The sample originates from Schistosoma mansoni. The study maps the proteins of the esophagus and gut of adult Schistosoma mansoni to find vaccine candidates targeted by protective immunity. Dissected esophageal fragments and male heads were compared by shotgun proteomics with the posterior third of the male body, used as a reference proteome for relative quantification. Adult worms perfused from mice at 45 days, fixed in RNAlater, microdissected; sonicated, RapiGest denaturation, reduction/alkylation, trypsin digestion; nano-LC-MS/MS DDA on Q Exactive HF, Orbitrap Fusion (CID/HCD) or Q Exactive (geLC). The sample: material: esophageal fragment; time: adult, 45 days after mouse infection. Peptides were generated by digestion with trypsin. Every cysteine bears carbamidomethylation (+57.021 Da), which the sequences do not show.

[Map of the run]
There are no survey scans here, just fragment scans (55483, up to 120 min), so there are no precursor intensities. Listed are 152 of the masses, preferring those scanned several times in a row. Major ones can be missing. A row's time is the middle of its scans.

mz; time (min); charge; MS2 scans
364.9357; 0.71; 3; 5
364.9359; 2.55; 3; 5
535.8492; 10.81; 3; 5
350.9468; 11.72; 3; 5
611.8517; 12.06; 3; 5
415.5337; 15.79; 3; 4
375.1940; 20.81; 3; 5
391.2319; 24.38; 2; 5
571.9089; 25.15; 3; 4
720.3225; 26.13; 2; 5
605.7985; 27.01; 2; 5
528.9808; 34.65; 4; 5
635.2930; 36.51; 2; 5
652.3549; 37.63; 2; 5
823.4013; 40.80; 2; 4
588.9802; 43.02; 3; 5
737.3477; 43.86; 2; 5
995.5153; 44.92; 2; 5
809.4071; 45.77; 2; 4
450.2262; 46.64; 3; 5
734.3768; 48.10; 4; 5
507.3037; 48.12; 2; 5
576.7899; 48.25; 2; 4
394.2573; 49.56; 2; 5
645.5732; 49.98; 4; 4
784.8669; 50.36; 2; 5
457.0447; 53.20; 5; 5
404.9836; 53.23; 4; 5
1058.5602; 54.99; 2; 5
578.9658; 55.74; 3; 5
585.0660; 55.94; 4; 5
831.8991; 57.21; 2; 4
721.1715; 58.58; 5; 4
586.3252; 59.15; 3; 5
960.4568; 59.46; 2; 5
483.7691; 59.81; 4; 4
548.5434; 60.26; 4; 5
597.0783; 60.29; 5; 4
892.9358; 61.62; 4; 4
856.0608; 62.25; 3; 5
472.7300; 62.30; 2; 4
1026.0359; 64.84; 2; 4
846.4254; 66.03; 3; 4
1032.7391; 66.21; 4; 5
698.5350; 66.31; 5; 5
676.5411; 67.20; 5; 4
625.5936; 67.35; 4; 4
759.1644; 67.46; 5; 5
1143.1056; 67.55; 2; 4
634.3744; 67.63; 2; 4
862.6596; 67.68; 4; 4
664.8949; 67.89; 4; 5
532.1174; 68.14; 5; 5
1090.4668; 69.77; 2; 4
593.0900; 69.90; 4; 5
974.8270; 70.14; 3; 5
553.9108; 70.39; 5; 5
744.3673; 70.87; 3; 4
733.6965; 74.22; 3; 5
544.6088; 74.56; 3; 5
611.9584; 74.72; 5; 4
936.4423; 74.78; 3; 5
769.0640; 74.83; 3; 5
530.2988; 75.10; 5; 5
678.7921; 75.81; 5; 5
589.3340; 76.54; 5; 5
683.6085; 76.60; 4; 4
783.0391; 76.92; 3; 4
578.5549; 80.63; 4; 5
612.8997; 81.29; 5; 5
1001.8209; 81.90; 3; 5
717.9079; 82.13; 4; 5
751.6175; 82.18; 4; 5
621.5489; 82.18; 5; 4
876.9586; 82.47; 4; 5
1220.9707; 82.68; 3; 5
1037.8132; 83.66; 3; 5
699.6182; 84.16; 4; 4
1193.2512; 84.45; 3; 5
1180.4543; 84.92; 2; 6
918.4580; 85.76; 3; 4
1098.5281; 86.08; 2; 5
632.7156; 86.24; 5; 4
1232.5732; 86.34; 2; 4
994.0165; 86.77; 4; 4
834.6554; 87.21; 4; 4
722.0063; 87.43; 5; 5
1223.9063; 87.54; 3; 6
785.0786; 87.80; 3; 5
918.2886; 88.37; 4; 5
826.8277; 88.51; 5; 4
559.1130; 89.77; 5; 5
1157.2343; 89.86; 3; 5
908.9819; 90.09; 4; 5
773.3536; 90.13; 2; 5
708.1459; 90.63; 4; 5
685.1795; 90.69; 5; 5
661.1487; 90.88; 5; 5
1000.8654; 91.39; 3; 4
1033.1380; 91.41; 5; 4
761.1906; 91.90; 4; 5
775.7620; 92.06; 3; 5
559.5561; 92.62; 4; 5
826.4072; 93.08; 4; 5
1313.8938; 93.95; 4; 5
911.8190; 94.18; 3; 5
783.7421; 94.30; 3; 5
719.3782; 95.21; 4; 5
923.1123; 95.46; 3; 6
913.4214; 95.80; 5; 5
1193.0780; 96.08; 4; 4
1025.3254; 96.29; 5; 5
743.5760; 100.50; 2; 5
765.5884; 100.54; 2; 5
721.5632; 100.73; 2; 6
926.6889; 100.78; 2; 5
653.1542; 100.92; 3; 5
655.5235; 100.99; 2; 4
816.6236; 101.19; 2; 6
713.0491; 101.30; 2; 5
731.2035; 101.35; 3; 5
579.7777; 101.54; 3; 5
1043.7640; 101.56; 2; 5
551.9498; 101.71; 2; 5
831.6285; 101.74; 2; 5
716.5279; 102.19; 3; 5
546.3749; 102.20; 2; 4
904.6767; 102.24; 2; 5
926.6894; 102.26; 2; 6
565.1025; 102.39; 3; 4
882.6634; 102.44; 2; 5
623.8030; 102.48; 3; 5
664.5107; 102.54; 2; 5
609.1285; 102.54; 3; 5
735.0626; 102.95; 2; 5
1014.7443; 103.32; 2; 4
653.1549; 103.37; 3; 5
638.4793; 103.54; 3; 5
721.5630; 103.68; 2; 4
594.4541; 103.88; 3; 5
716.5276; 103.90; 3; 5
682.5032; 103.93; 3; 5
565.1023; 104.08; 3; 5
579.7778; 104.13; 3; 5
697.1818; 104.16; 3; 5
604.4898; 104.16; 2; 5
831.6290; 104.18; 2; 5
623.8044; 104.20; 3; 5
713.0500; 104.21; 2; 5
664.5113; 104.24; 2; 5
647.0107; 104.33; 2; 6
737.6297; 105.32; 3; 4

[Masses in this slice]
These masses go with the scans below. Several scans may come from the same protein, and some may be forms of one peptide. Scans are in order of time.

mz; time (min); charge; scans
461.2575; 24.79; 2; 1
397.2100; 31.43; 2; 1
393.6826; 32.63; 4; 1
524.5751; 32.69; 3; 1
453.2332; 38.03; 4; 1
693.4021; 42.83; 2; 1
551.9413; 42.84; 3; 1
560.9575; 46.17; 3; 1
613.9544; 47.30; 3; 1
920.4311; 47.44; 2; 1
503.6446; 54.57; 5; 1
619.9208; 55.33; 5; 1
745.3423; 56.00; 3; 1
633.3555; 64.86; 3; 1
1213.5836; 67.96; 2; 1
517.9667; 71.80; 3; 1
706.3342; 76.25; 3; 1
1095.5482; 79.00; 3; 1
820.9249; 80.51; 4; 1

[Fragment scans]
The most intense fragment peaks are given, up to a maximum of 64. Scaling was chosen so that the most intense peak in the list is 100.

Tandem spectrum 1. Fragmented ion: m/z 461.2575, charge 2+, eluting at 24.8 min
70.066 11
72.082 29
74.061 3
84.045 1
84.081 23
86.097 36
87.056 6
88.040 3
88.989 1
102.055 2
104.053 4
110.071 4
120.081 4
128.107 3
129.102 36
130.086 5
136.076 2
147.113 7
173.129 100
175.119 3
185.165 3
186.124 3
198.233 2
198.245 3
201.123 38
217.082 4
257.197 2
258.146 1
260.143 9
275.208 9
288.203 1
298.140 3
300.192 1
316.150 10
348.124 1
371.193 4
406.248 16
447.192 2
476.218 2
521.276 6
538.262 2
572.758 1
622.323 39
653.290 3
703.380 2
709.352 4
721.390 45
Possible peptides: {"SLVTDMKK": "high"}
Assignments:
70.066 11 n/a
72.082 29 imm V
74.061 3 imm T
84.045 1 n/a
84.081 23 imm K-NH3
86.097 36 imm L/I
87.056 6 n/a
88.040 3 imm D
88.989 1 n/a
102.055 2 n/a
104.053 4 imm M
110.071 4 n/a
120.081 4 n/a
128.107 3 n/a
129.102 36 y1-H2O
130.086 5 y1-NH3
136.076 2 n/a
147.113 7 y1
173.129 100 a2
175.119 3 n/a
185.165 3 n/a
186.124 3 n/a
198.233 2 n/a
198.245 3 n/a
201.123 38 b2
217.082 4 int TD
257.197 2 y2-H2O
258.146 1 n/a
260.143 9 int MK
275.208 9 y2
288.203 1 n/a
298.140 3 int VTD-H2O
300.192 1 b3
316.150 10 int VTD
348.124 1 int TDM
371.193 4 n/a
406.248 16 y3
447.192 2 int VTDM
476.218 2 int TDMK
521.276 6 y4
538.262 2 n/a
572.758 1 n/a
622.323 39 y5
653.290 3 n/a
703.380 2 y6-H2O
709.352 4 n/a
721.390 45 y6

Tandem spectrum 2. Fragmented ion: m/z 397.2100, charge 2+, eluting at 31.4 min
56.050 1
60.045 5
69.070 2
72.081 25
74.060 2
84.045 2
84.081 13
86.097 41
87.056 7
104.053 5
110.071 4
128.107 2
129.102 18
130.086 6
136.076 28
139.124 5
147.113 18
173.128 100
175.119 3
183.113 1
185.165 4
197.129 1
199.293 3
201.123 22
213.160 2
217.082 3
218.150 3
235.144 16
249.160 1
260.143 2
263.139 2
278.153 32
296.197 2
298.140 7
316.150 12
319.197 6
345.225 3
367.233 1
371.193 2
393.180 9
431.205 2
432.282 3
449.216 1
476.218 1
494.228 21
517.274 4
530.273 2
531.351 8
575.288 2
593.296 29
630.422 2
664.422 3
Relative to scan 1, this peptide measures about 128.10 Da lighter. Shared peaks include that scan's b2 and y1. Moved by the same mass: that scan's y3 to 278.153 (y2 here), y4 to 393.180 (y3 here), y5 to 494.228 (y4 here), y6 to 593.296 (y5 here).
Possible peptides: {"SLVTDMK": "high"}
Assignments:
56.050 1 n/a
60.045 5 a1
69.070 2 n/a
72.081 25 imm V
74.060 2 imm T
84.045 2 n/a
84.081 13 imm K-NH3
86.097 41 imm L/I
87.056 7 n/a
104.053 5 imm M
110.071 4 n/a
128.107 2 n/a
129.102 18 y1-H2O
130.086 6 y1-NH3
136.076 28 n/a
139.124 5 n/a
147.113 18 y1
173.128 100 a2
175.119 3 n/a
183.113 1 b2-H2O
185.165 4 int LV-CO
197.129 1 n/a
199.293 3 n/a
201.123 22 b2
213.160 2 int LV
217.082 3 int TD
218.150 3 n/a
235.144 16 n/a
249.160 1 n/a
260.143 2 y2-H2O
263.139 2 n/a
278.153 32 y2
296.197 2 n/a
298.140 7 int VTD-H2O
316.150 12 int VTD
319.197 6 n/a
345.225 3 n/a
367.233 1 n/a
371.193 2 n/a
393.180 9 y3
431.205 2 n/a
432.282 3 n/a
449.216 1 n/a
476.218 1 y4-H2O
494.228 21 y4
517.274 4 n/a
530.273 2 n/a
531.351 8 n/a
575.288 2 y5-H2O
593.296 29 y5
630.422 2 n/a
664.422 3 n/a
Probably mixed in: YVVLTAK/2 at m/z 397.24, with 218.150 = y2, 263.139 = b2, 319.197 = y3, 432.282 = y4, 531.351 = y5, 630.422 = y6

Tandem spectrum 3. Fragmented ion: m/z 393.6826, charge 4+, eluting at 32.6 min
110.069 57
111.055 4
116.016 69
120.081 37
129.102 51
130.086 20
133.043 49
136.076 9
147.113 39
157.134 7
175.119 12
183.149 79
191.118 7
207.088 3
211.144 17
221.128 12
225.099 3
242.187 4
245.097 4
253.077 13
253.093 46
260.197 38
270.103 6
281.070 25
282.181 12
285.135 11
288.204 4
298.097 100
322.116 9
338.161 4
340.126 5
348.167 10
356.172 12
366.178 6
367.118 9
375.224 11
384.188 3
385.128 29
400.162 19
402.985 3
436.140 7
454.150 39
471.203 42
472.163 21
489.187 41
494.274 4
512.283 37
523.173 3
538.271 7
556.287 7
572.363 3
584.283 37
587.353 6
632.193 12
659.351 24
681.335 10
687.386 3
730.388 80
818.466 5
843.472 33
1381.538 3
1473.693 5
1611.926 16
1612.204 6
Possible peptides: {"CHSSCPIAFHDLK": "high"}
Assignments:
110.069 57 imm H
111.055 4 n/a
116.016 69 n/a
120.081 37 imm F
129.102 51 y1-H2O
130.086 20 y1-NH3
133.043 49 a1
136.076 9 n/a
147.113 39 y1
157.134 7 n/a
175.119 12 n/a
183.149 79 int PI-CO
191.118 7 n/a
207.088 3 int HS-H2O
211.144 17 int PI
221.128 12 n/a
225.099 3 int HS
242.187 4 y2-H2O
245.097 4 n/a
253.077 13 n/a
253.093 46 int HD
260.197 38 y2
270.103 6 a2
281.070 25 n/a
282.181 12 int PIA
285.135 11 int FH
288.204 4 n/a
298.097 100 b2
322.116 9 n/a
338.161 4 n/a
340.126 5 n/a
348.167 10 n/a
356.172 12 int AFH
366.178 6 int HDL
367.118 9 b3-H2O
375.224 11 y3
384.188 3 n/a
385.128 29 b3
400.162 19 int FHD
402.985 3 n/a
436.140 7 n/a
454.150 39 b4-H2O
471.203 42 int AFHD
472.163 21 b4
489.187 41 n/a
494.274 4 y4-H2O
512.283 37 y4
523.173 3 n/a
538.271 7 n/a
556.287 7 n/a
572.363 3 n/a
584.283 37 n/a
587.353 6 n/a
632.193 12 b5
659.351 24 y5
681.335 10 int PIAFHD
687.386 3 n/a
730.388 80 y6
818.466 5 n/a
843.472 33 y7
1381.538 3 n/a
1473.693 5 n/a
1611.926 16 n/a
1612.204 6 n/a

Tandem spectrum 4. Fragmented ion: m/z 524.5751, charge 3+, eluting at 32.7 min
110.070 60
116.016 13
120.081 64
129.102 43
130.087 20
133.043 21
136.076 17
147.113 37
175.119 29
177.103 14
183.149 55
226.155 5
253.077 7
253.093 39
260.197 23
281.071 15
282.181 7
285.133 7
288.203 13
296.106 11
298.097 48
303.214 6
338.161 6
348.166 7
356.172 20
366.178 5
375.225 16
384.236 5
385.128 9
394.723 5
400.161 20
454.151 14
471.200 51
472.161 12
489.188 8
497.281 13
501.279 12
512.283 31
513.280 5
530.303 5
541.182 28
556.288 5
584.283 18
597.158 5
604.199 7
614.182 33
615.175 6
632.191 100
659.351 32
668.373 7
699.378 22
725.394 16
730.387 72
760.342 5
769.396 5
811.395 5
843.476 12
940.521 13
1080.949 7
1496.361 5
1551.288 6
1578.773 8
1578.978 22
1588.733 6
Same neutral mass as scan 3, in a different charge state and at about the same time. Recurring here: scan 3's b5, y1, y2, y3, y4, y5, y6 and y7.
Possible peptides: {"CHSSCPIAFHDLK": "high"}
Assignments:
110.070 60 imm H
116.016 13 n/a
120.081 64 imm F
129.102 43 y1-H2O
130.087 20 y1-NH3
133.043 21 a1
136.076 17 n/a
147.113 37 y1
175.119 29 n/a
177.103 14 n/a
183.149 55 n/a
226.155 5 n/a
253.077 7 n/a
253.093 39 int HD
260.197 23 y2
281.071 15 n/a
282.181 7 int PIA
285.133 7 int FH
288.203 13 n/a
296.106 11 n/a
298.097 48 b2
303.214 6 n/a
338.161 6 n/a
348.166 7 n/a
356.172 20 int AFH
366.178 5 int HDL
375.225 16 y3
384.236 5 n/a
385.128 9 b3
394.723 5 n/a
400.161 20 int FHD
454.151 14 b4-H2O
471.200 51 int AFHD
472.161 12 b4
489.188 8 n/a
497.281 13 n/a
501.279 12 n/a
512.283 31 y4
513.280 5 n/a
530.303 5 n/a
541.182 28 n/a
556.288 5 n/a
584.283 18 n/a
597.158 5 n/a
604.199 7 a5
614.182 33 b5-H2O
615.175 6 n/a
632.191 100 b5
659.351 32 y5
668.373 7 n/a
699.378 22 n/a
725.394 16 n/a
730.387 72 y6
760.342 5 n/a
769.396 5 n/a
811.395 5 n/a
843.476 12 y7
940.521 13 y8
1080.949 7 n/a
1496.361 5 n/a
1551.288 6 n/a
1578.773 8 n/a
1578.978 22 n/a
1588.733 6 n/a

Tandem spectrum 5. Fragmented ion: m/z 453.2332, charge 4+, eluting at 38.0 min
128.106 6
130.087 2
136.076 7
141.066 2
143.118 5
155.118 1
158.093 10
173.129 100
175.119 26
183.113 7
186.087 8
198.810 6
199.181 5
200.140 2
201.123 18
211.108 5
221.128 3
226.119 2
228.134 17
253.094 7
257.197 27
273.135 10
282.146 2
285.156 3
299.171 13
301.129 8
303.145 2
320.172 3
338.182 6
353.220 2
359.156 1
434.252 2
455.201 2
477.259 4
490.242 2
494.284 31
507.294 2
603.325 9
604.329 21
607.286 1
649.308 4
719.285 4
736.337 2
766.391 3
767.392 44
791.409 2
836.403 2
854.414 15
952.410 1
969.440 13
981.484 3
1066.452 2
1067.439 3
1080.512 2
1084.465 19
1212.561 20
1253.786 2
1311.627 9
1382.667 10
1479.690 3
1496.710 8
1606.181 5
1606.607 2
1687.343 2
Possible peptides: {"SLLNAVKDDTSGDYRR": "high"}
Assignments:
128.106 6 n/a
130.087 2 n/a
136.076 7 imm Y
141.066 2 n/a
143.118 5 n/a
155.118 1 n/a
158.093 10 y1-NH3
173.129 100 a2
175.119 26 y1
183.113 7 b2-H2O
186.087 8 int NA
198.810 6 n/a
199.181 5 n/a
200.140 2 int LN-CO
201.123 18 b2
211.108 5 n/a
221.128 3 n/a
226.119 2 n/a
228.134 17 int LN
253.094 7 n/a
257.197 27 n/a
273.135 10 n/a
282.146 2 n/a
285.156 3 int NAV
299.171 13 int LNA
301.129 8 n/a
303.145 2 n/a
320.172 3 int YR
338.182 6 n/a
353.220 2 n/a
359.156 1 int KDD
434.252 2 n/a
455.201 2 n/a
477.259 4 y3-NH3
490.242 2 n/a
494.284 31 y3
507.294 2 n/a
603.325 9 n/a
604.329 21 n/a
607.286 1 n/a
649.308 4 y5-NH3
719.285 4 n/a
736.337 2 y6-NH3
766.391 3 n/a
767.392 44 n/a
791.409 2 n/a
836.403 2 y7-H2O
854.414 15 y7
952.410 1 y8-NH3
969.440 13 y8
981.484 3 n/a
1066.452 2 y9-H2O
1067.439 3 y9-NH3
1080.512 2 n/a
1084.465 19 y9
1212.561 20 y10
1253.786 2 n/a
1311.627 9 y11
1382.667 10 y12
1479.690 3 b14
1496.710 8 y13
1606.181 5 n/a
1606.607 2 n/a
1687.343 2 n/a

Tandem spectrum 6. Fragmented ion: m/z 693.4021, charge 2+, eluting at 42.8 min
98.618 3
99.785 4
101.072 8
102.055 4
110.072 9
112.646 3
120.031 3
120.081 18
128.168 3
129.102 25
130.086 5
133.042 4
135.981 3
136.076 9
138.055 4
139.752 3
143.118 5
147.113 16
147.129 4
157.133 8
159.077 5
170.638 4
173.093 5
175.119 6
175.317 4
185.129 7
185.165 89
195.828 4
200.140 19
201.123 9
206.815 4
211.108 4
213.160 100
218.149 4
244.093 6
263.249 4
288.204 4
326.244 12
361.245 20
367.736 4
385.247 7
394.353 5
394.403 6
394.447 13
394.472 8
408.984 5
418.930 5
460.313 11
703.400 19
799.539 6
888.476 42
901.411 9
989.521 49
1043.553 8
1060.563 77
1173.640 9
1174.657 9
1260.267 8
Possible peptides: {"VLIATGQENVTIK": "high"}
Assignments:
98.618 3 n/a
99.785 4 n/a
101.072 8 imm Q
102.055 4 imm E
110.072 9 n/a
112.646 3 n/a
120.031 3 n/a
120.081 18 n/a
128.168 3 n/a
129.102 25 y1-H2O
130.086 5 y1-NH3
133.042 4 n/a
135.981 3 n/a
136.076 9 n/a
138.055 4 n/a
139.752 3 n/a
143.118 5 n/a
147.113 16 y1
147.129 4 n/a
157.133 8 int IA-CO
159.077 5 int TG
170.638 4 n/a
173.093 5 int AT
175.119 6 n/a
175.317 4 n/a
185.129 7 int IA
185.165 89 a2
195.828 4 n/a
200.140 19 n/a
201.123 9 int VT
206.815 4 n/a
211.108 4 n/a
213.160 100 b2
218.149 4 n/a
244.093 6 int EN
263.249 4 n/a
288.204 4 n/a
326.244 12 b3
361.245 20 y3
367.736 4 n/a
385.247 7 n/a
394.353 5 n/a
394.403 6 n/a
394.447 13 n/a
394.472 8 n/a
408.984 5 n/a
418.930 5 n/a
460.313 11 y4
703.400 19 y6
799.539 6 n/a
888.476 42 y8
901.411 9 n/a
989.521 49 y9
1043.553 8 n/a
1060.563 77 y10
1173.640 9 y11
1174.657 9 n/a
1260.267 8 n/a

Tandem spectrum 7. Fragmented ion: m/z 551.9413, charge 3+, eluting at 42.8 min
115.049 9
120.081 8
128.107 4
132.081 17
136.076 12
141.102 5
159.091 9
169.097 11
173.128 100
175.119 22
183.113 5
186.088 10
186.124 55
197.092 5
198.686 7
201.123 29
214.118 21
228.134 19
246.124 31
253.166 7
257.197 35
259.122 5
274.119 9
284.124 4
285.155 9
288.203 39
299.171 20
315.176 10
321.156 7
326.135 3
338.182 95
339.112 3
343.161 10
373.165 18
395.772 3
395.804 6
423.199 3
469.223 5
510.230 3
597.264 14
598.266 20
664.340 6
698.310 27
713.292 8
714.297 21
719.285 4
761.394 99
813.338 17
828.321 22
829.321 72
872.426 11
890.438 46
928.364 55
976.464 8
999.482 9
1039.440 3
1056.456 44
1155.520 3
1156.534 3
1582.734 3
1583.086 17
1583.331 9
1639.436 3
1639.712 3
Compared with scan 5, this peptide measures about 156.10 Da lighter. Shared peaks include scan 5's b2 and y1. Moved by the same mass: scan 5's y3 to 338.182 (y2 here), y7 to 698.310 (y6 here), y8 to 813.338 (y7 here), y9 to 928.364 (y8 here), y10 to 1056.456 (y9 here).
Possible peptides: {"SLLNAVKDDTSGDYR": "high"}
Assignments:
115.049 9 n/a
120.081 8 n/a
128.107 4 n/a
132.081 17 n/a
136.076 12 imm Y
141.102 5 n/a
159.091 9 n/a
169.097 11 n/a
173.128 100 a2
175.119 22 y1
183.113 5 b2-H2O
186.088 10 n/a
186.124 55 n/a
197.092 5 n/a
198.686 7 n/a
201.123 29 b2
214.118 21 n/a
228.134 19 n/a
246.124 31 n/a
253.166 7 n/a
257.197 35 n/a
259.122 5 n/a
274.119 9 n/a
284.124 4 n/a
285.155 9 int NAV
288.203 39 n/a
299.171 20 int LNA
315.176 10 n/a
321.156 7 y2-NH3
326.135 3 n/a
338.182 95 y2
339.112 3 n/a
343.161 10 n/a
373.165 18 n/a
395.772 3 n/a
395.804 6 n/a
423.199 3 n/a
469.223 5 n/a
510.230 3 y4
597.264 14 y5
598.266 20 n/a
664.340 6 n/a
698.310 27 y6
713.292 8 n/a
714.297 21 n/a
719.285 4 n/a
761.394 99 n/a
813.338 17 y7
828.321 22 n/a
829.321 72 n/a
872.426 11 n/a
890.438 46 n/a
928.364 55 y8
976.464 8 n/a
999.482 9 n/a
1039.440 3 y9-NH3
1056.456 44 y9
1155.520 3 y10
1156.534 3 n/a
1582.734 3 n/a
1583.086 17 n/a
1583.331 9 n/a
1639.436 3 n/a
1639.712 3 n/a
Probably mixed in: SWDDEMYR/2 at m/z 551.22, with 274.119 = b2, 469.223 = y3, 598.266 = y4, 713.292 = y5, 828.321 = y6

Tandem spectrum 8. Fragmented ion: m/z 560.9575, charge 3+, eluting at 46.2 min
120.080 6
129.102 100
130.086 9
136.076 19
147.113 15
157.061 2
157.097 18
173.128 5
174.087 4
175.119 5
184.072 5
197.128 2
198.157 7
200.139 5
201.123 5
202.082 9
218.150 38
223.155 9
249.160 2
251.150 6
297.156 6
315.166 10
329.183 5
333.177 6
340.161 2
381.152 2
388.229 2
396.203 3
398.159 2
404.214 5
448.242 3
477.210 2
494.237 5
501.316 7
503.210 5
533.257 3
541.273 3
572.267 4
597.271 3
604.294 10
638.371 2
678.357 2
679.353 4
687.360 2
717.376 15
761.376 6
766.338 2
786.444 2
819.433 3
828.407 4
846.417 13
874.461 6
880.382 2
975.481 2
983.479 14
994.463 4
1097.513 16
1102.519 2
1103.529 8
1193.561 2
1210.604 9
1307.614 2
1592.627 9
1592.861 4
Possible peptides: {"GVNSIINHELAEADAK": "high"}
Assignments:
120.080 6 n/a
129.102 100 a2
130.086 9 y1-NH3
136.076 19 n/a
147.113 15 y1
157.061 2 n/a
157.097 18 b2
173.128 5 n/a
174.087 4 int NS-CO
175.119 5 n/a
184.072 5 int NS-H2O
197.128 2 n/a
198.157 7 n/a
200.139 5 y2-H2O
201.123 5 y2-NH3
202.082 9 int NS
218.150 38 y2
223.155 9 n/a
249.160 2 n/a
251.150 6 n/a
297.156 6 n/a
315.166 10 y3-H2O
329.183 5 n/a
333.177 6 y3
340.161 2 b4-H2O
381.152 2 int NHE
388.229 2 n/a
396.203 3 n/a
398.159 2 n/a
404.214 5 y4
448.242 3 n/a
477.210 2 n/a
494.237 5 int INHE
501.316 7 n/a
503.210 5 n/a
533.257 3 y5
541.273 3 n/a
572.267 4 n/a
597.271 3 n/a
604.294 10 y6
638.371 2 n/a
678.357 2 n/a
679.353 4 n/a
687.360 2 n/a
717.376 15 y7
761.376 6 n/a
766.338 2 n/a
786.444 2 n/a
819.433 3 n/a
828.407 4 y8-H2O
846.417 13 y8
874.461 6 n/a
880.382 2 n/a
975.481 2 n/a
983.479 14 y9
994.463 4 n/a
1097.513 16 y10
1102.519 2 n/a
1103.529 8 n/a
1193.561 2 n/a
1210.604 9 y11
1307.614 2 n/a
1592.627 9 n/a
1592.861 4 n/a

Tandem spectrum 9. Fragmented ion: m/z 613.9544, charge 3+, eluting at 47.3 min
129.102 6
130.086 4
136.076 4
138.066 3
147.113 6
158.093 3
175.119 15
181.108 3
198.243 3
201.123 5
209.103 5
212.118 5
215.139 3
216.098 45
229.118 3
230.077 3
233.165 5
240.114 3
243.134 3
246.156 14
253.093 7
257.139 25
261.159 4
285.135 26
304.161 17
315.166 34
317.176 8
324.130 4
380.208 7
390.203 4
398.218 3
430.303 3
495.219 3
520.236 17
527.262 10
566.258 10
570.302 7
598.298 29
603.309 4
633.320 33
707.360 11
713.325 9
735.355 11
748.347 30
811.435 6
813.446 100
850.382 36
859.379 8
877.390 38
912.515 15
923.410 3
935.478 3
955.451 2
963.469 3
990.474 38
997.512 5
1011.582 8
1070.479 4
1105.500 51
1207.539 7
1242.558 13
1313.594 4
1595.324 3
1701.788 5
Possible peptides: {"HFLEAHDLEDISEER": "high"}
Assignments:
129.102 6 n/a
130.086 4 n/a
136.076 4 n/a
138.066 3 n/a
147.113 6 n/a
158.093 3 y1-NH3
175.119 15 y1
181.108 3 int AH-CO
198.243 3 n/a
201.123 5 int IS
209.103 5 int AH
212.118 5 n/a
215.139 3 int LE-CO
216.098 45 n/a
229.118 3 int DL
230.077 3 n/a
233.165 5 int FL-CO
240.114 3 n/a
243.134 3 int LE
246.156 14 n/a
253.093 7 int HD
257.139 25 a2
261.159 4 int FL
285.135 26 b2
304.161 17 y2
315.166 34 n/a
317.176 8 n/a
324.130 4 int AHD
380.208 7 b3-H2O
390.203 4 int FLE
398.218 3 b3
430.303 3 n/a
495.219 3 int HDLE
520.236 17 y4
527.262 10 b4
566.258 10 n/a
570.302 7 a5
598.298 29 b5
603.309 4 n/a
633.320 33 y5
707.360 11 a6
713.325 9 n/a
735.355 11 b6
748.347 30 y6
811.435 6 n/a
813.446 100 n/a
850.382 36 b7
859.379 8 y7-H2O
877.390 38 y7
912.515 15 n/a
923.410 3 n/a
935.478 3 a8
955.451 2 n/a
963.469 3 b8
990.474 38 y8
997.512 5 n/a
1011.582 8 n/a
1070.479 4 n/a
1105.500 51 y9
1207.539 7 b10
1242.558 13 y10
1313.594 4 y11
1595.324 3 n/a
1701.788 5 n/a
Probably mixed in: TNVVPIIEDAR/2 at m/z 613.84, with 216.098 = b2, 246.156 = y2, 315.166 = b3, 603.309 = y5, 813.446 = y7, 912.515 = y8, 1011.582 = y9

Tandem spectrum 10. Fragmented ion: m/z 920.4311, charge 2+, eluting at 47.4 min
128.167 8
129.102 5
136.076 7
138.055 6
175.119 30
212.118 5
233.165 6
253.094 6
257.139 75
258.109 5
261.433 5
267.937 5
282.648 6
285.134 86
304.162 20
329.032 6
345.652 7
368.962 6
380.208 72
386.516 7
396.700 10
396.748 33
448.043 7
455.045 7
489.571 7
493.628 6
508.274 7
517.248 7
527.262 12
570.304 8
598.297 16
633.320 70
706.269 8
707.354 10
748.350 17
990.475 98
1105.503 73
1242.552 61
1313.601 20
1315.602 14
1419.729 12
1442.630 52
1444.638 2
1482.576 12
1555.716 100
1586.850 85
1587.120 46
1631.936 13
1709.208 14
Same neutral mass as scan 9, at another charge and at about the same time. Recurring here: scan 9's y1, y2, y5, y6, y8, y9, y10 and y11.
Possible peptides: {"HFLEAHDLEDISEER": "high"}
Assignments:
128.167 8 n/a
129.102 5 n/a
136.076 7 n/a
138.055 6 n/a
175.119 30 y1
212.118 5 n/a
233.165 6 n/a
253.094 6 int HD
257.139 75 a2
258.109 5 n/a
261.433 5 n/a
267.937 5 n/a
282.648 6 n/a
285.134 86 b2
304.162 20 y2
329.032 6 n/a
345.652 7 n/a
368.962 6 n/a
380.208 72 b3-H2O
386.516 7 n/a
396.700 10 n/a
396.748 33 n/a
448.043 7 n/a
455.045 7 n/a
489.571 7 n/a
493.628 6 n/a
508.274 7 n/a
517.248 7 n/a
527.262 12 b4
570.304 8 a5
598.297 16 b5
633.320 70 y5
706.269 8 n/a
707.354 10 n/a
748.350 17 y6
990.475 98 y8
1105.503 73 y9
1242.552 61 y10
1313.601 20 y11
1315.602 14 n/a
1419.729 12 n/a
1442.630 52 y12
1444.638 2 n/a
1482.576 12 n/a
1555.716 100 y13
1586.850 85 n/a
1587.120 46 n/a
1631.936 13 n/a
1709.208 14 n/a

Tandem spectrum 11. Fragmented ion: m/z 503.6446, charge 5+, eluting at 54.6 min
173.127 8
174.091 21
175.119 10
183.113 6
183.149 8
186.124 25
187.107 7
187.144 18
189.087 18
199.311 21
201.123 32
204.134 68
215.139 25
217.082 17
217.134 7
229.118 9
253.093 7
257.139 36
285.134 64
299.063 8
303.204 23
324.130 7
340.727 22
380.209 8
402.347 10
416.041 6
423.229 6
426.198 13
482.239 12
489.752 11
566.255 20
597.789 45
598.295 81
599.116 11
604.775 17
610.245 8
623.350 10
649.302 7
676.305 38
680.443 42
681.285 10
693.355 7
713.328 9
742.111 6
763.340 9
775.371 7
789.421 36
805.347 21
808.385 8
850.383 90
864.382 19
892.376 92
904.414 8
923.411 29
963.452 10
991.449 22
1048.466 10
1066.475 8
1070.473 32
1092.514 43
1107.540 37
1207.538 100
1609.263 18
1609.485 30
Relative to scan 9, the neutral mass is about 674.35 Da heavier. Recurring here: that scan's b2, b5, b7 and b10.
Possible peptides: {"HFLEAHDLEDISEERFNEVGK": "high"}
Assignments:
173.127 8 int IS-CO
174.091 21 n/a
175.119 10 n/a
183.113 6 int IS-H2O
183.149 8 n/a
186.124 25 y2-H2O
187.107 7 y2-NH3
187.144 18 n/a
189.087 18 int SE-CO
199.311 21 n/a
201.123 32 int IS
204.134 68 y2
215.139 25 n/a
217.082 17 int SE
217.134 7 n/a
229.118 9 int DL
253.093 7 int HD
257.139 36 a2
285.134 64 b2
299.063 8 n/a
303.204 23 y3
324.130 7 int AHD
340.727 22 n/a
380.209 8 b3-H2O
402.347 10 n/a
416.041 6 n/a
423.229 6 n/a
426.198 13 n/a
482.239 12 b8^2
489.752 11 y8^2
566.255 20 n/a
597.789 45 y10^2
598.295 81 b5
599.116 11 n/a
604.775 17 n/a
610.245 8 n/a
623.350 10 n/a
649.302 7 n/a
676.305 38 n/a
680.443 42 n/a
681.285 10 n/a
693.355 7 y6
713.328 9 n/a
742.111 6 n/a
763.340 9 n/a
775.371 7 n/a
789.421 36 n/a
805.347 21 n/a
808.385 8 n/a
850.383 90 b7
864.382 19 n/a
892.376 92 n/a
904.414 8 n/a
923.411 29 n/a
963.452 10 n/a
991.449 22 n/a
1048.466 10 n/a
1066.475 8 n/a
1070.473 32 n/a
1092.514 43 b9
1107.540 37 y9
1207.538 100 b10
1609.263 18 n/a
1609.485 30 n/a

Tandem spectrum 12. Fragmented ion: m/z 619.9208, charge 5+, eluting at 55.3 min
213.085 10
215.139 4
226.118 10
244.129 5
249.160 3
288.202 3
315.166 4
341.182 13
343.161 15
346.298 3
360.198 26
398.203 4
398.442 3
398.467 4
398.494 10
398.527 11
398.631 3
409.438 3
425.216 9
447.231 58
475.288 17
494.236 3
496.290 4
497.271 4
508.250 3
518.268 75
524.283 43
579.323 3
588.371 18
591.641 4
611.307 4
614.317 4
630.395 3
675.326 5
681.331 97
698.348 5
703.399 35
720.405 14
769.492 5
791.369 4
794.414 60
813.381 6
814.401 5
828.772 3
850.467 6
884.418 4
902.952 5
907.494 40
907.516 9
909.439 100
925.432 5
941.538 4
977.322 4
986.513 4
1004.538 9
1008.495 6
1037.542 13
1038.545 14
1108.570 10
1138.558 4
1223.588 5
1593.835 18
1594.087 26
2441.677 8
Possible peptides: {"AIPDKGVNSIINHELAEADAKDLYASGAGR": "fairly high"}
Assignments:
213.085 10 int PD
215.139 4 n/a
226.118 10 n/a
244.129 5 int DK
249.160 3 n/a
288.202 3 n/a
315.166 4 int NSI
341.182 13 int PDK
343.161 15 n/a
346.298 3 n/a
360.198 26 y4
398.203 4 int PDKG
398.442 3 n/a
398.467 4 n/a
398.494 10 n/a
398.527 11 n/a
398.631 3 n/a
409.438 3 n/a
425.216 9 n/a
447.231 58 y5
475.288 17 n/a
494.236 3 int INHE
496.290 4 n/a
497.271 4 int PDKGV
508.250 3 n/a
518.268 75 y6
524.283 43 n/a
579.323 3 n/a
588.371 18 n/a
591.641 4 n/a
611.307 4 n/a
614.317 4 n/a
630.395 3 n/a
675.326 5 n/a
681.331 97 y7
698.348 5 n/a
703.399 35 n/a
720.405 14 n/a
769.492 5 n/a
791.369 4 n/a
794.414 60 y8
813.381 6 n/a
814.401 5 n/a
828.772 3 n/a
850.467 6 n/a
884.418 4 n/a
902.952 5 n/a
907.494 40 n/a
907.516 9 n/a
909.439 100 y9
925.432 5 n/a
941.538 4 n/a
977.322 4 n/a
986.513 4 n/a
1004.538 9 n/a
1008.495 6 n/a
1037.542 13 y10
1038.545 14 y10 isotope
1108.570 10 y11
1138.558 4 n/a
1223.588 5 n/a
1593.835 18 n/a
1594.087 26 n/a
2441.677 8 n/a

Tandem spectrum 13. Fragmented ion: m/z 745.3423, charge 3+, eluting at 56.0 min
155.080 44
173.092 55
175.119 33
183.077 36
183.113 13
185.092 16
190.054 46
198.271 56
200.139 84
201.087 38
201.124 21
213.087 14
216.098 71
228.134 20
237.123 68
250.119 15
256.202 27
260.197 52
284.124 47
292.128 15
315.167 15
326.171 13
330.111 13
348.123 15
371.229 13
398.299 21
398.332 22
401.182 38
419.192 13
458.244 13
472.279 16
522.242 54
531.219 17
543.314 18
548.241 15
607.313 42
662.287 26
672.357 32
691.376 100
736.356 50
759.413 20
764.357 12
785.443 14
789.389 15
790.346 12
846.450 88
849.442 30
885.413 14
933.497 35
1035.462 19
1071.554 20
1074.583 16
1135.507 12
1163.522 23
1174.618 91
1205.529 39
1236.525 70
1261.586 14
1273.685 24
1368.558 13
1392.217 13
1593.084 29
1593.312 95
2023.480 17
Possible peptides: {"EATYQNFREDMIEAM[+15.9949]ELK": "fairly high"}
Assignments:
155.080 44 n/a
173.092 55 a2
175.119 33 n/a
183.077 36 b2-H2O
183.113 13 n/a
185.092 16 n/a
190.054 46 n/a
198.271 56 n/a
200.139 84 n/a
201.087 38 b2
201.124 21 n/a
213.087 14 n/a
216.098 71 n/a
228.134 20 n/a
237.123 68 n/a
250.119 15 n/a
256.202 27 n/a
260.197 52 y2
284.124 47 b3-H2O
292.128 15 n/a
315.167 15 n/a
326.171 13 n/a
330.111 13 int EAM[+15.9949]-H2O
348.123 15 int EAM[+15.9949]
371.229 13 y3-H2O
398.299 21 n/a
398.332 22 n/a
401.182 38 n/a
419.192 13 n/a
458.244 13 n/a
472.279 16 y4-CH4SO
522.242 54 n/a
531.219 17 n/a
543.314 18 y5-CH4SO
548.241 15 n/a
607.313 42 y5
662.287 26 n/a
672.357 32 y6-CH4SO
691.376 100 n/a
736.356 50 y6
759.413 20 n/a
764.357 12 y12^2
785.443 14 y7-CH4SO
789.389 15 n/a
790.346 12 n/a
846.450 88 n/a
849.442 30 y7
885.413 14 y14^2
933.497 35 n/a
1035.462 19 n/a
1071.554 20 n/a
1074.583 16 n/a
1135.507 12 n/a
1163.522 23 n/a
1174.618 91 n/a
1205.529 39 n/a
1236.525 70 b10-H2O
1261.586 14 n/a
1273.685 24 n/a
1368.558 13 b11-NH3
1392.217 13 n/a
1593.084 29 n/a
1593.312 95 n/a
2023.480 17 n/a
Probably mixed in: SQVTNLSGIEWVR/2 at m/z 744.90, with 175.119 = y1, 216.098 = b2, 315.167 = b3, 759.413 = y6, 846.450 = y7, 1174.618 = y10, 1273.685 = y11

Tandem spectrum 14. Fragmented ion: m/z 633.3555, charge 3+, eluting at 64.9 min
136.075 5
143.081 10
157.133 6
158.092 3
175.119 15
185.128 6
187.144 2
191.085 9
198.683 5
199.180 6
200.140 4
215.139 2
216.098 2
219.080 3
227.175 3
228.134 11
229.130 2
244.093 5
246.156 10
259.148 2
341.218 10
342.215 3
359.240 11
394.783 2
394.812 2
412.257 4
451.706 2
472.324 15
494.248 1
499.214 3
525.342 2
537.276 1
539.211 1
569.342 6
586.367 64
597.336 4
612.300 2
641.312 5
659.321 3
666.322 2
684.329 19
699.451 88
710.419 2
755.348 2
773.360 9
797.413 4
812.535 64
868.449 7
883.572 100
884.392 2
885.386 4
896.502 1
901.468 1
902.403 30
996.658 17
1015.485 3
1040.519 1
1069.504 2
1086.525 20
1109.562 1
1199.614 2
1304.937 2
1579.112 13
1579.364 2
Possible peptides: {"SMKGPGTNELAIINILAR": "high"}
Assignments:
136.075 5 n/a
143.081 10 n/a
157.133 6 int LA-CO
158.092 3 y1-NH3
175.119 15 y1
185.128 6 int LA
187.144 2 n/a
191.085 9 a2
198.683 5 n/a
199.180 6 int II-CO
200.140 4 int IN-CO
215.139 2 n/a
216.098 2 int TN
219.080 3 b2
227.175 3 int II
228.134 11 int IN
229.130 2 y2-NH3
244.093 5 int NE
246.156 10 y2
259.148 2 n/a
341.218 10 int IIN
342.215 3 y3-NH3
359.240 11 y3
394.783 2 n/a
394.812 2 n/a
412.257 4 int AIIN
451.706 2 b9^2
472.324 15 y4
494.248 1 n/a
499.214 3 int PGTNE
525.342 2 n/a
537.276 1 n/a
539.211 1 n/a
569.342 6 y5-NH3
586.367 64 y5
597.336 4 n/a
612.300 2 int PGTNEL
641.312 5 b7-H2O
659.321 3 b7
666.322 2 n/a
684.329 19 n/a
699.451 88 y6
710.419 2 n/a
755.348 2 b8-H2O
773.360 9 b8
797.413 4 n/a
812.535 64 y7
868.449 7 n/a
883.572 100 y8
884.392 2 b9-H2O
885.386 4 n/a
896.502 1 n/a
901.468 1 n/a
902.403 30 b9
996.658 17 y9
1015.485 3 b10
1040.519 1 n/a
1069.504 2 b11-NH3
1086.525 20 b11
1109.562 1 n/a
1199.614 2 b12
1304.937 2 n/a
1579.112 13 n/a
1579.364 2 n/a

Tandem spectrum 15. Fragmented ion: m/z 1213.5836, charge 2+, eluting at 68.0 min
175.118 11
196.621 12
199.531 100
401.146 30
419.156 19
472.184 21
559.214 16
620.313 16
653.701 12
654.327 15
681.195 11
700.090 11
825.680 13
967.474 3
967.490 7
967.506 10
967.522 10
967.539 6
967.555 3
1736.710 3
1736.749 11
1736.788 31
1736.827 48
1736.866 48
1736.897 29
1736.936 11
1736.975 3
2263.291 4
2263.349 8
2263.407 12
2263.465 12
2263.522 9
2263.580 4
Possible peptides: {"[-17.0265]-QYGSASIPVADWSNPHITTGWR": "low"}
Assignments:
175.118 11 y1
196.621 12 n/a
199.531 100 n/a
401.146 30 b4-H2O
419.156 19 b4
472.184 21 b5-H2O
559.214 16 b6-H2O
620.313 16 y5
653.701 12 n/a
654.327 15 n/a
681.195 11 n/a
700.090 11 n/a
825.680 13 n/a
967.474 3 n/a
967.490 7 n/a
967.506 10 y8
967.522 10 n/a
967.539 6 n/a
967.555 3 n/a
1736.710 3 n/a
1736.749 11 n/a
1736.788 31 n/a
1736.827 48 n/a
1736.866 48 y15
1736.897 29 n/a
1736.936 11 n/a
1736.975 3 n/a
2263.291 4 n/a
2263.349 8 n/a
2263.407 12 n/a
2263.465 12 n/a
2263.522 9 n/a
2263.580 4 n/a

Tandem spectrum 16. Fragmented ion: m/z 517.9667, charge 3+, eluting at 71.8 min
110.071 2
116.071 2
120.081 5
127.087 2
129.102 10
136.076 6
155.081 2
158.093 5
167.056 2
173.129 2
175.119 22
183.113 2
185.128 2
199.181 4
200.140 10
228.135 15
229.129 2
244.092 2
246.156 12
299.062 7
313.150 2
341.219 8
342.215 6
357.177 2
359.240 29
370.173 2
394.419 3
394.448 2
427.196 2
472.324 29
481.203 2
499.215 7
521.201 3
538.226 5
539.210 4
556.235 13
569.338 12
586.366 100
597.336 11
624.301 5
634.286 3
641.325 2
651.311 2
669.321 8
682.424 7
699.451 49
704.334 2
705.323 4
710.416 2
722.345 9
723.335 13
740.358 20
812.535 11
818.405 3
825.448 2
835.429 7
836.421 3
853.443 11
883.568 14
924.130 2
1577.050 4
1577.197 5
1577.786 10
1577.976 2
Relative to scan 14, this peptide measures about 346.17 Da lighter. Shared peaks include scan 14's y1, y2, y3, y4, y5, y6, y7 and y8. Moved by the same mass: scan 14's b7 to 313.150 (b4 here), b8 to 427.196 (b5 here), b9 to 556.235 (b6 here), b10 to 669.321 (b7 here), b11 to 740.358 (b8 here).
Possible peptides: {"GPGTNELAIINILAR": "high"}
Assignments:
110.071 2 n/a
116.071 2 n/a
120.081 5 n/a
127.087 2 a2
129.102 10 n/a
136.076 6 n/a
155.081 2 b2
158.093 5 y1-NH3
167.056 2 n/a
173.129 2 n/a
175.119 22 y1
183.113 2 n/a
185.128 2 int LA
199.181 4 n/a
200.140 10 int IN-CO
228.135 15 int IN
229.129 2 y2-NH3
244.092 2 int NE
246.156 12 y2
299.062 7 n/a
313.150 2 b4
341.219 8 int IIN
342.215 6 y3-NH3
357.177 2 int NEL
359.240 29 y3
370.173 2 int PGTN
394.419 3 n/a
394.448 2 n/a
427.196 2 b5
472.324 29 y4
481.203 2 n/a
499.215 7 int PGTNE
521.201 3 n/a
538.226 5 b6-H2O
539.210 4 b6-NH3
556.235 13 b6
569.338 12 y5-NH3
586.366 100 y5
597.336 11 n/a
624.301 5 n/a
634.286 3 n/a
641.325 2 a7
651.311 2 b7-H2O
669.321 8 b7
682.424 7 y6-NH3
699.451 49 y6
704.334 2 n/a
705.323 4 n/a
710.416 2 n/a
722.345 9 b8-H2O
723.335 13 b8-NH3
740.358 20 b8
812.535 11 y7
818.405 3 n/a
825.448 2 a9
835.429 7 b9-H2O
836.421 3 b9-NH3
853.443 11 b9
883.568 14 y8
924.130 2 n/a
1577.050 4 n/a
1577.197 5 n/a
1577.786 10 n/a
1577.976 2 n/a

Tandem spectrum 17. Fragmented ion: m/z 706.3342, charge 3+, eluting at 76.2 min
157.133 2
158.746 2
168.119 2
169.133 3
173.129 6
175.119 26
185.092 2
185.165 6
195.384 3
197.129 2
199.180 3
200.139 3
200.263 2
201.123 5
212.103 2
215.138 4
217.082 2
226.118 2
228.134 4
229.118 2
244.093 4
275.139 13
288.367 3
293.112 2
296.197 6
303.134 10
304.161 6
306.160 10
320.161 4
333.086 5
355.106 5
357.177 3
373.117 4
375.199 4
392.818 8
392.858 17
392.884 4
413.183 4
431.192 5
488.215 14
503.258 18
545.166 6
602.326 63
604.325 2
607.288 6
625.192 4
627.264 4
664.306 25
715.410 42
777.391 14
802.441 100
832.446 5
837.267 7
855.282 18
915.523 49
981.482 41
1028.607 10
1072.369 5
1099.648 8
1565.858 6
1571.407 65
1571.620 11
Possible peptides: {"ETCGDYEYALLSLVQAER": "high"}
Assignments:
157.133 2 n/a
158.746 2 n/a
168.119 2 n/a
169.133 3 n/a
173.129 6 int LS-CO
175.119 26 y1
185.092 2 n/a
185.165 6 n/a
195.384 3 n/a
197.129 2 n/a
199.180 3 n/a
200.139 3 int VQ-CO
200.263 2 n/a
201.123 5 int LS
212.103 2 n/a
215.138 4 n/a
217.082 2 n/a
226.118 2 n/a
228.134 4 int VQ
229.118 2 n/a
244.093 4 n/a
275.139 13 n/a
288.367 3 n/a
293.112 2 int YE
296.197 6 n/a
303.134 10 n/a
304.161 6 y2
306.160 10 n/a
320.161 4 n/a
333.086 5 int CGD
355.106 5 n/a
357.177 3 n/a
373.117 4 b3-H2O
375.199 4 y3
392.818 8 n/a
392.858 17 n/a
392.884 4 n/a
413.183 4 n/a
431.192 5 n/a
488.215 14 n/a
503.258 18 y4
545.166 6 b5-H2O
602.326 63 y5
604.325 2 n/a
607.288 6 n/a
625.192 4 n/a
627.264 4 n/a
664.306 25 n/a
715.410 42 y6
777.391 14 n/a
802.441 100 y7
832.446 5 n/a
837.267 7 b7-H2O
855.282 18 b7
915.523 49 y8
981.482 41 n/a
1028.607 10 y9
1072.369 5 n/a
1099.648 8 y10
1565.858 6 n/a
1571.407 65 n/a
1571.620 11 n/a

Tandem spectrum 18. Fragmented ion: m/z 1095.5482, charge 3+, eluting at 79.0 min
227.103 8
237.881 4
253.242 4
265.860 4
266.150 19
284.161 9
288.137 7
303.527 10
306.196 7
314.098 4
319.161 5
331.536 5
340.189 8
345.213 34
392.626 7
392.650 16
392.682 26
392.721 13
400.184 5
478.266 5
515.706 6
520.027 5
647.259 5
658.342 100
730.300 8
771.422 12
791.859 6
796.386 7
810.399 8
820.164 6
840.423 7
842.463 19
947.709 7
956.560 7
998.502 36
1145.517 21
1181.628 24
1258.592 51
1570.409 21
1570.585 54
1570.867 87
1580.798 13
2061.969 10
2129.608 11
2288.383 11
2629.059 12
Possible peptides: {"KYEFDLSFDIPVSYPSTNPELALPELDGK": "fairly high"}
Assignments:
227.103 8 n/a
237.881 4 n/a
253.242 4 n/a
265.860 4 n/a
266.150 19 int PVS-H2O
284.161 9 int PVS
288.137 7 n/a
303.527 10 n/a
306.196 7 n/a
314.098 4 n/a
319.161 5 y3
331.536 5 n/a
340.189 8 int PEL
345.213 34 n/a
392.626 7 n/a
392.650 16 n/a
392.682 26 n/a
392.721 13 n/a
400.184 5 int PSTN
478.266 5 n/a
515.706 6 n/a
520.027 5 n/a
647.259 5 n/a
658.342 100 y6
730.300 8 n/a
771.422 12 y7
791.859 6 n/a
796.386 7 b6
810.399 8 n/a
820.164 6 n/a
840.423 7 n/a
842.463 19 y8
947.709 7 n/a
956.560 7 n/a
998.502 36 n/a
1145.517 21 b9
1181.628 24 y11
1258.592 51 b10
1570.409 21 n/a
1570.585 54 n/a
1570.867 87 n/a
1580.798 13 y15
2061.969 10 n/a
2129.608 11 n/a
2288.383 11 n/a
2629.059 12 n/a

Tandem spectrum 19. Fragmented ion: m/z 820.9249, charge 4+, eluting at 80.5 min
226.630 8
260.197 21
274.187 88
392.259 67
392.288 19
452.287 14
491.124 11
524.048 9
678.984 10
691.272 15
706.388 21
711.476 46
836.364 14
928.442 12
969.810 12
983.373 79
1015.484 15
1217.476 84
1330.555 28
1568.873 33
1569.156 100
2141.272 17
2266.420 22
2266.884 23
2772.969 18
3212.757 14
Possible peptides: {"KETCGDYEYALLSLVQAERDDIPILQLK": "low"}
Assignments:
226.630 8 n/a
260.197 21 y2
274.187 88 n/a
392.259 67 n/a
392.288 19 n/a
452.287 14 int PILQ
491.124 11 n/a
524.048 9 n/a
678.984 10 n/a
691.272 15 b6
706.388 21 n/a
711.476 46 y6
836.364 14 n/a
928.442 12 n/a
969.810 12 n/a
983.373 79 b8
1015.484 15 n/a
1217.476 84 b10
1330.555 28 b11
1568.873 33 n/a
1569.156 100 n/a
2141.272 17 n/a
2266.420 22 n/a
2266.884 23 n/a
2772.969 18 n/a
3212.757 14 n/a

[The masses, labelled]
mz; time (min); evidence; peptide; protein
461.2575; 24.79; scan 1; SLVTDMKK; Smp_074150
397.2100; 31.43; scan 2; SLVTDMK; Smp_074150
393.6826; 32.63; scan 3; CHSSCPIAFHDLK; Putative actin-depolymerizing factor (G4VGX1)
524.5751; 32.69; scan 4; CHSSCPIAFHDLK; Putative actin-depolymerizing factor (G4VGX1)
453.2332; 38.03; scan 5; SLLNAVKDDTSGDYRR; Smp_074150
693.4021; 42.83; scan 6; VLIATGQENVTIK; Protein-serine/threonine kinase (A0A3Q0KH84)
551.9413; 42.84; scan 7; SLLNAVKDDTSGDYR; Smp_074150
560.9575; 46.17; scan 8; GVNSIINHELAEADAK; Smp_074150
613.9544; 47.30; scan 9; HFLEAHDLEDISEER; Putative actin-depolymerizing factor (G4VGX1)
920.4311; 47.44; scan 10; HFLEAHDLEDISEER; Putative actin-depolymerizing factor (G4VGX1)
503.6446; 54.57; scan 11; HFLEAHDLEDISEERFNEVGK; Putative actin-depolymerizing factor (G4VGX1)
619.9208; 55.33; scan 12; AIPDKGVNSIINHELAEADAKDLYASGAGR; Smp_074150
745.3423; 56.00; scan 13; EATYQNFREDMIEAM[+15.9949]ELK; Putative actin-depolymerizing factor (G4VGX1)
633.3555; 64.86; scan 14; SMKGPGTNELAIINILAR; Smp_074150
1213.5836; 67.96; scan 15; [-17.0265]-QYGSASIPVADWSNPHITTGWR (uncertain); Protein-serine/threonine kinase (A0A3Q0KH84), if the peptide is right
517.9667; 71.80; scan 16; GPGTNELAIINILAR; Smp_074150
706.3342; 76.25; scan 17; ETCGDYEYALLSLVQAER; Smp_074150
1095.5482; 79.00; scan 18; KYEFDLSFDIPVSYPSTNPELALPELDGK; Ubiquitin-fold modifier-conjugating enzyme 1 (A0A3Q0KHG1)
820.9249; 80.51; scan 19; KETCGDYEYALLSLVQAERDDIPILQLK (uncertain); Smp_074150, if the peptide is right

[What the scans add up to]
- Scans 1, 2, 5, 7, 8, 12, 14, 16 and 17: 9 peptides of Annexin B22 (Smp_074150, C4QH88). These scans cover residues 46-63, 163-188, 198-227 and 336-351 of its 365 residues. Scan 19 may belong here too.
- Scans 3, 4, 9, 10, 11 and 13: 4 peptides of Putative actin-depolymerizing factor (G4VGX1). These scans cover residues 7-19, 46-63 and 115-135 of its 140 residues.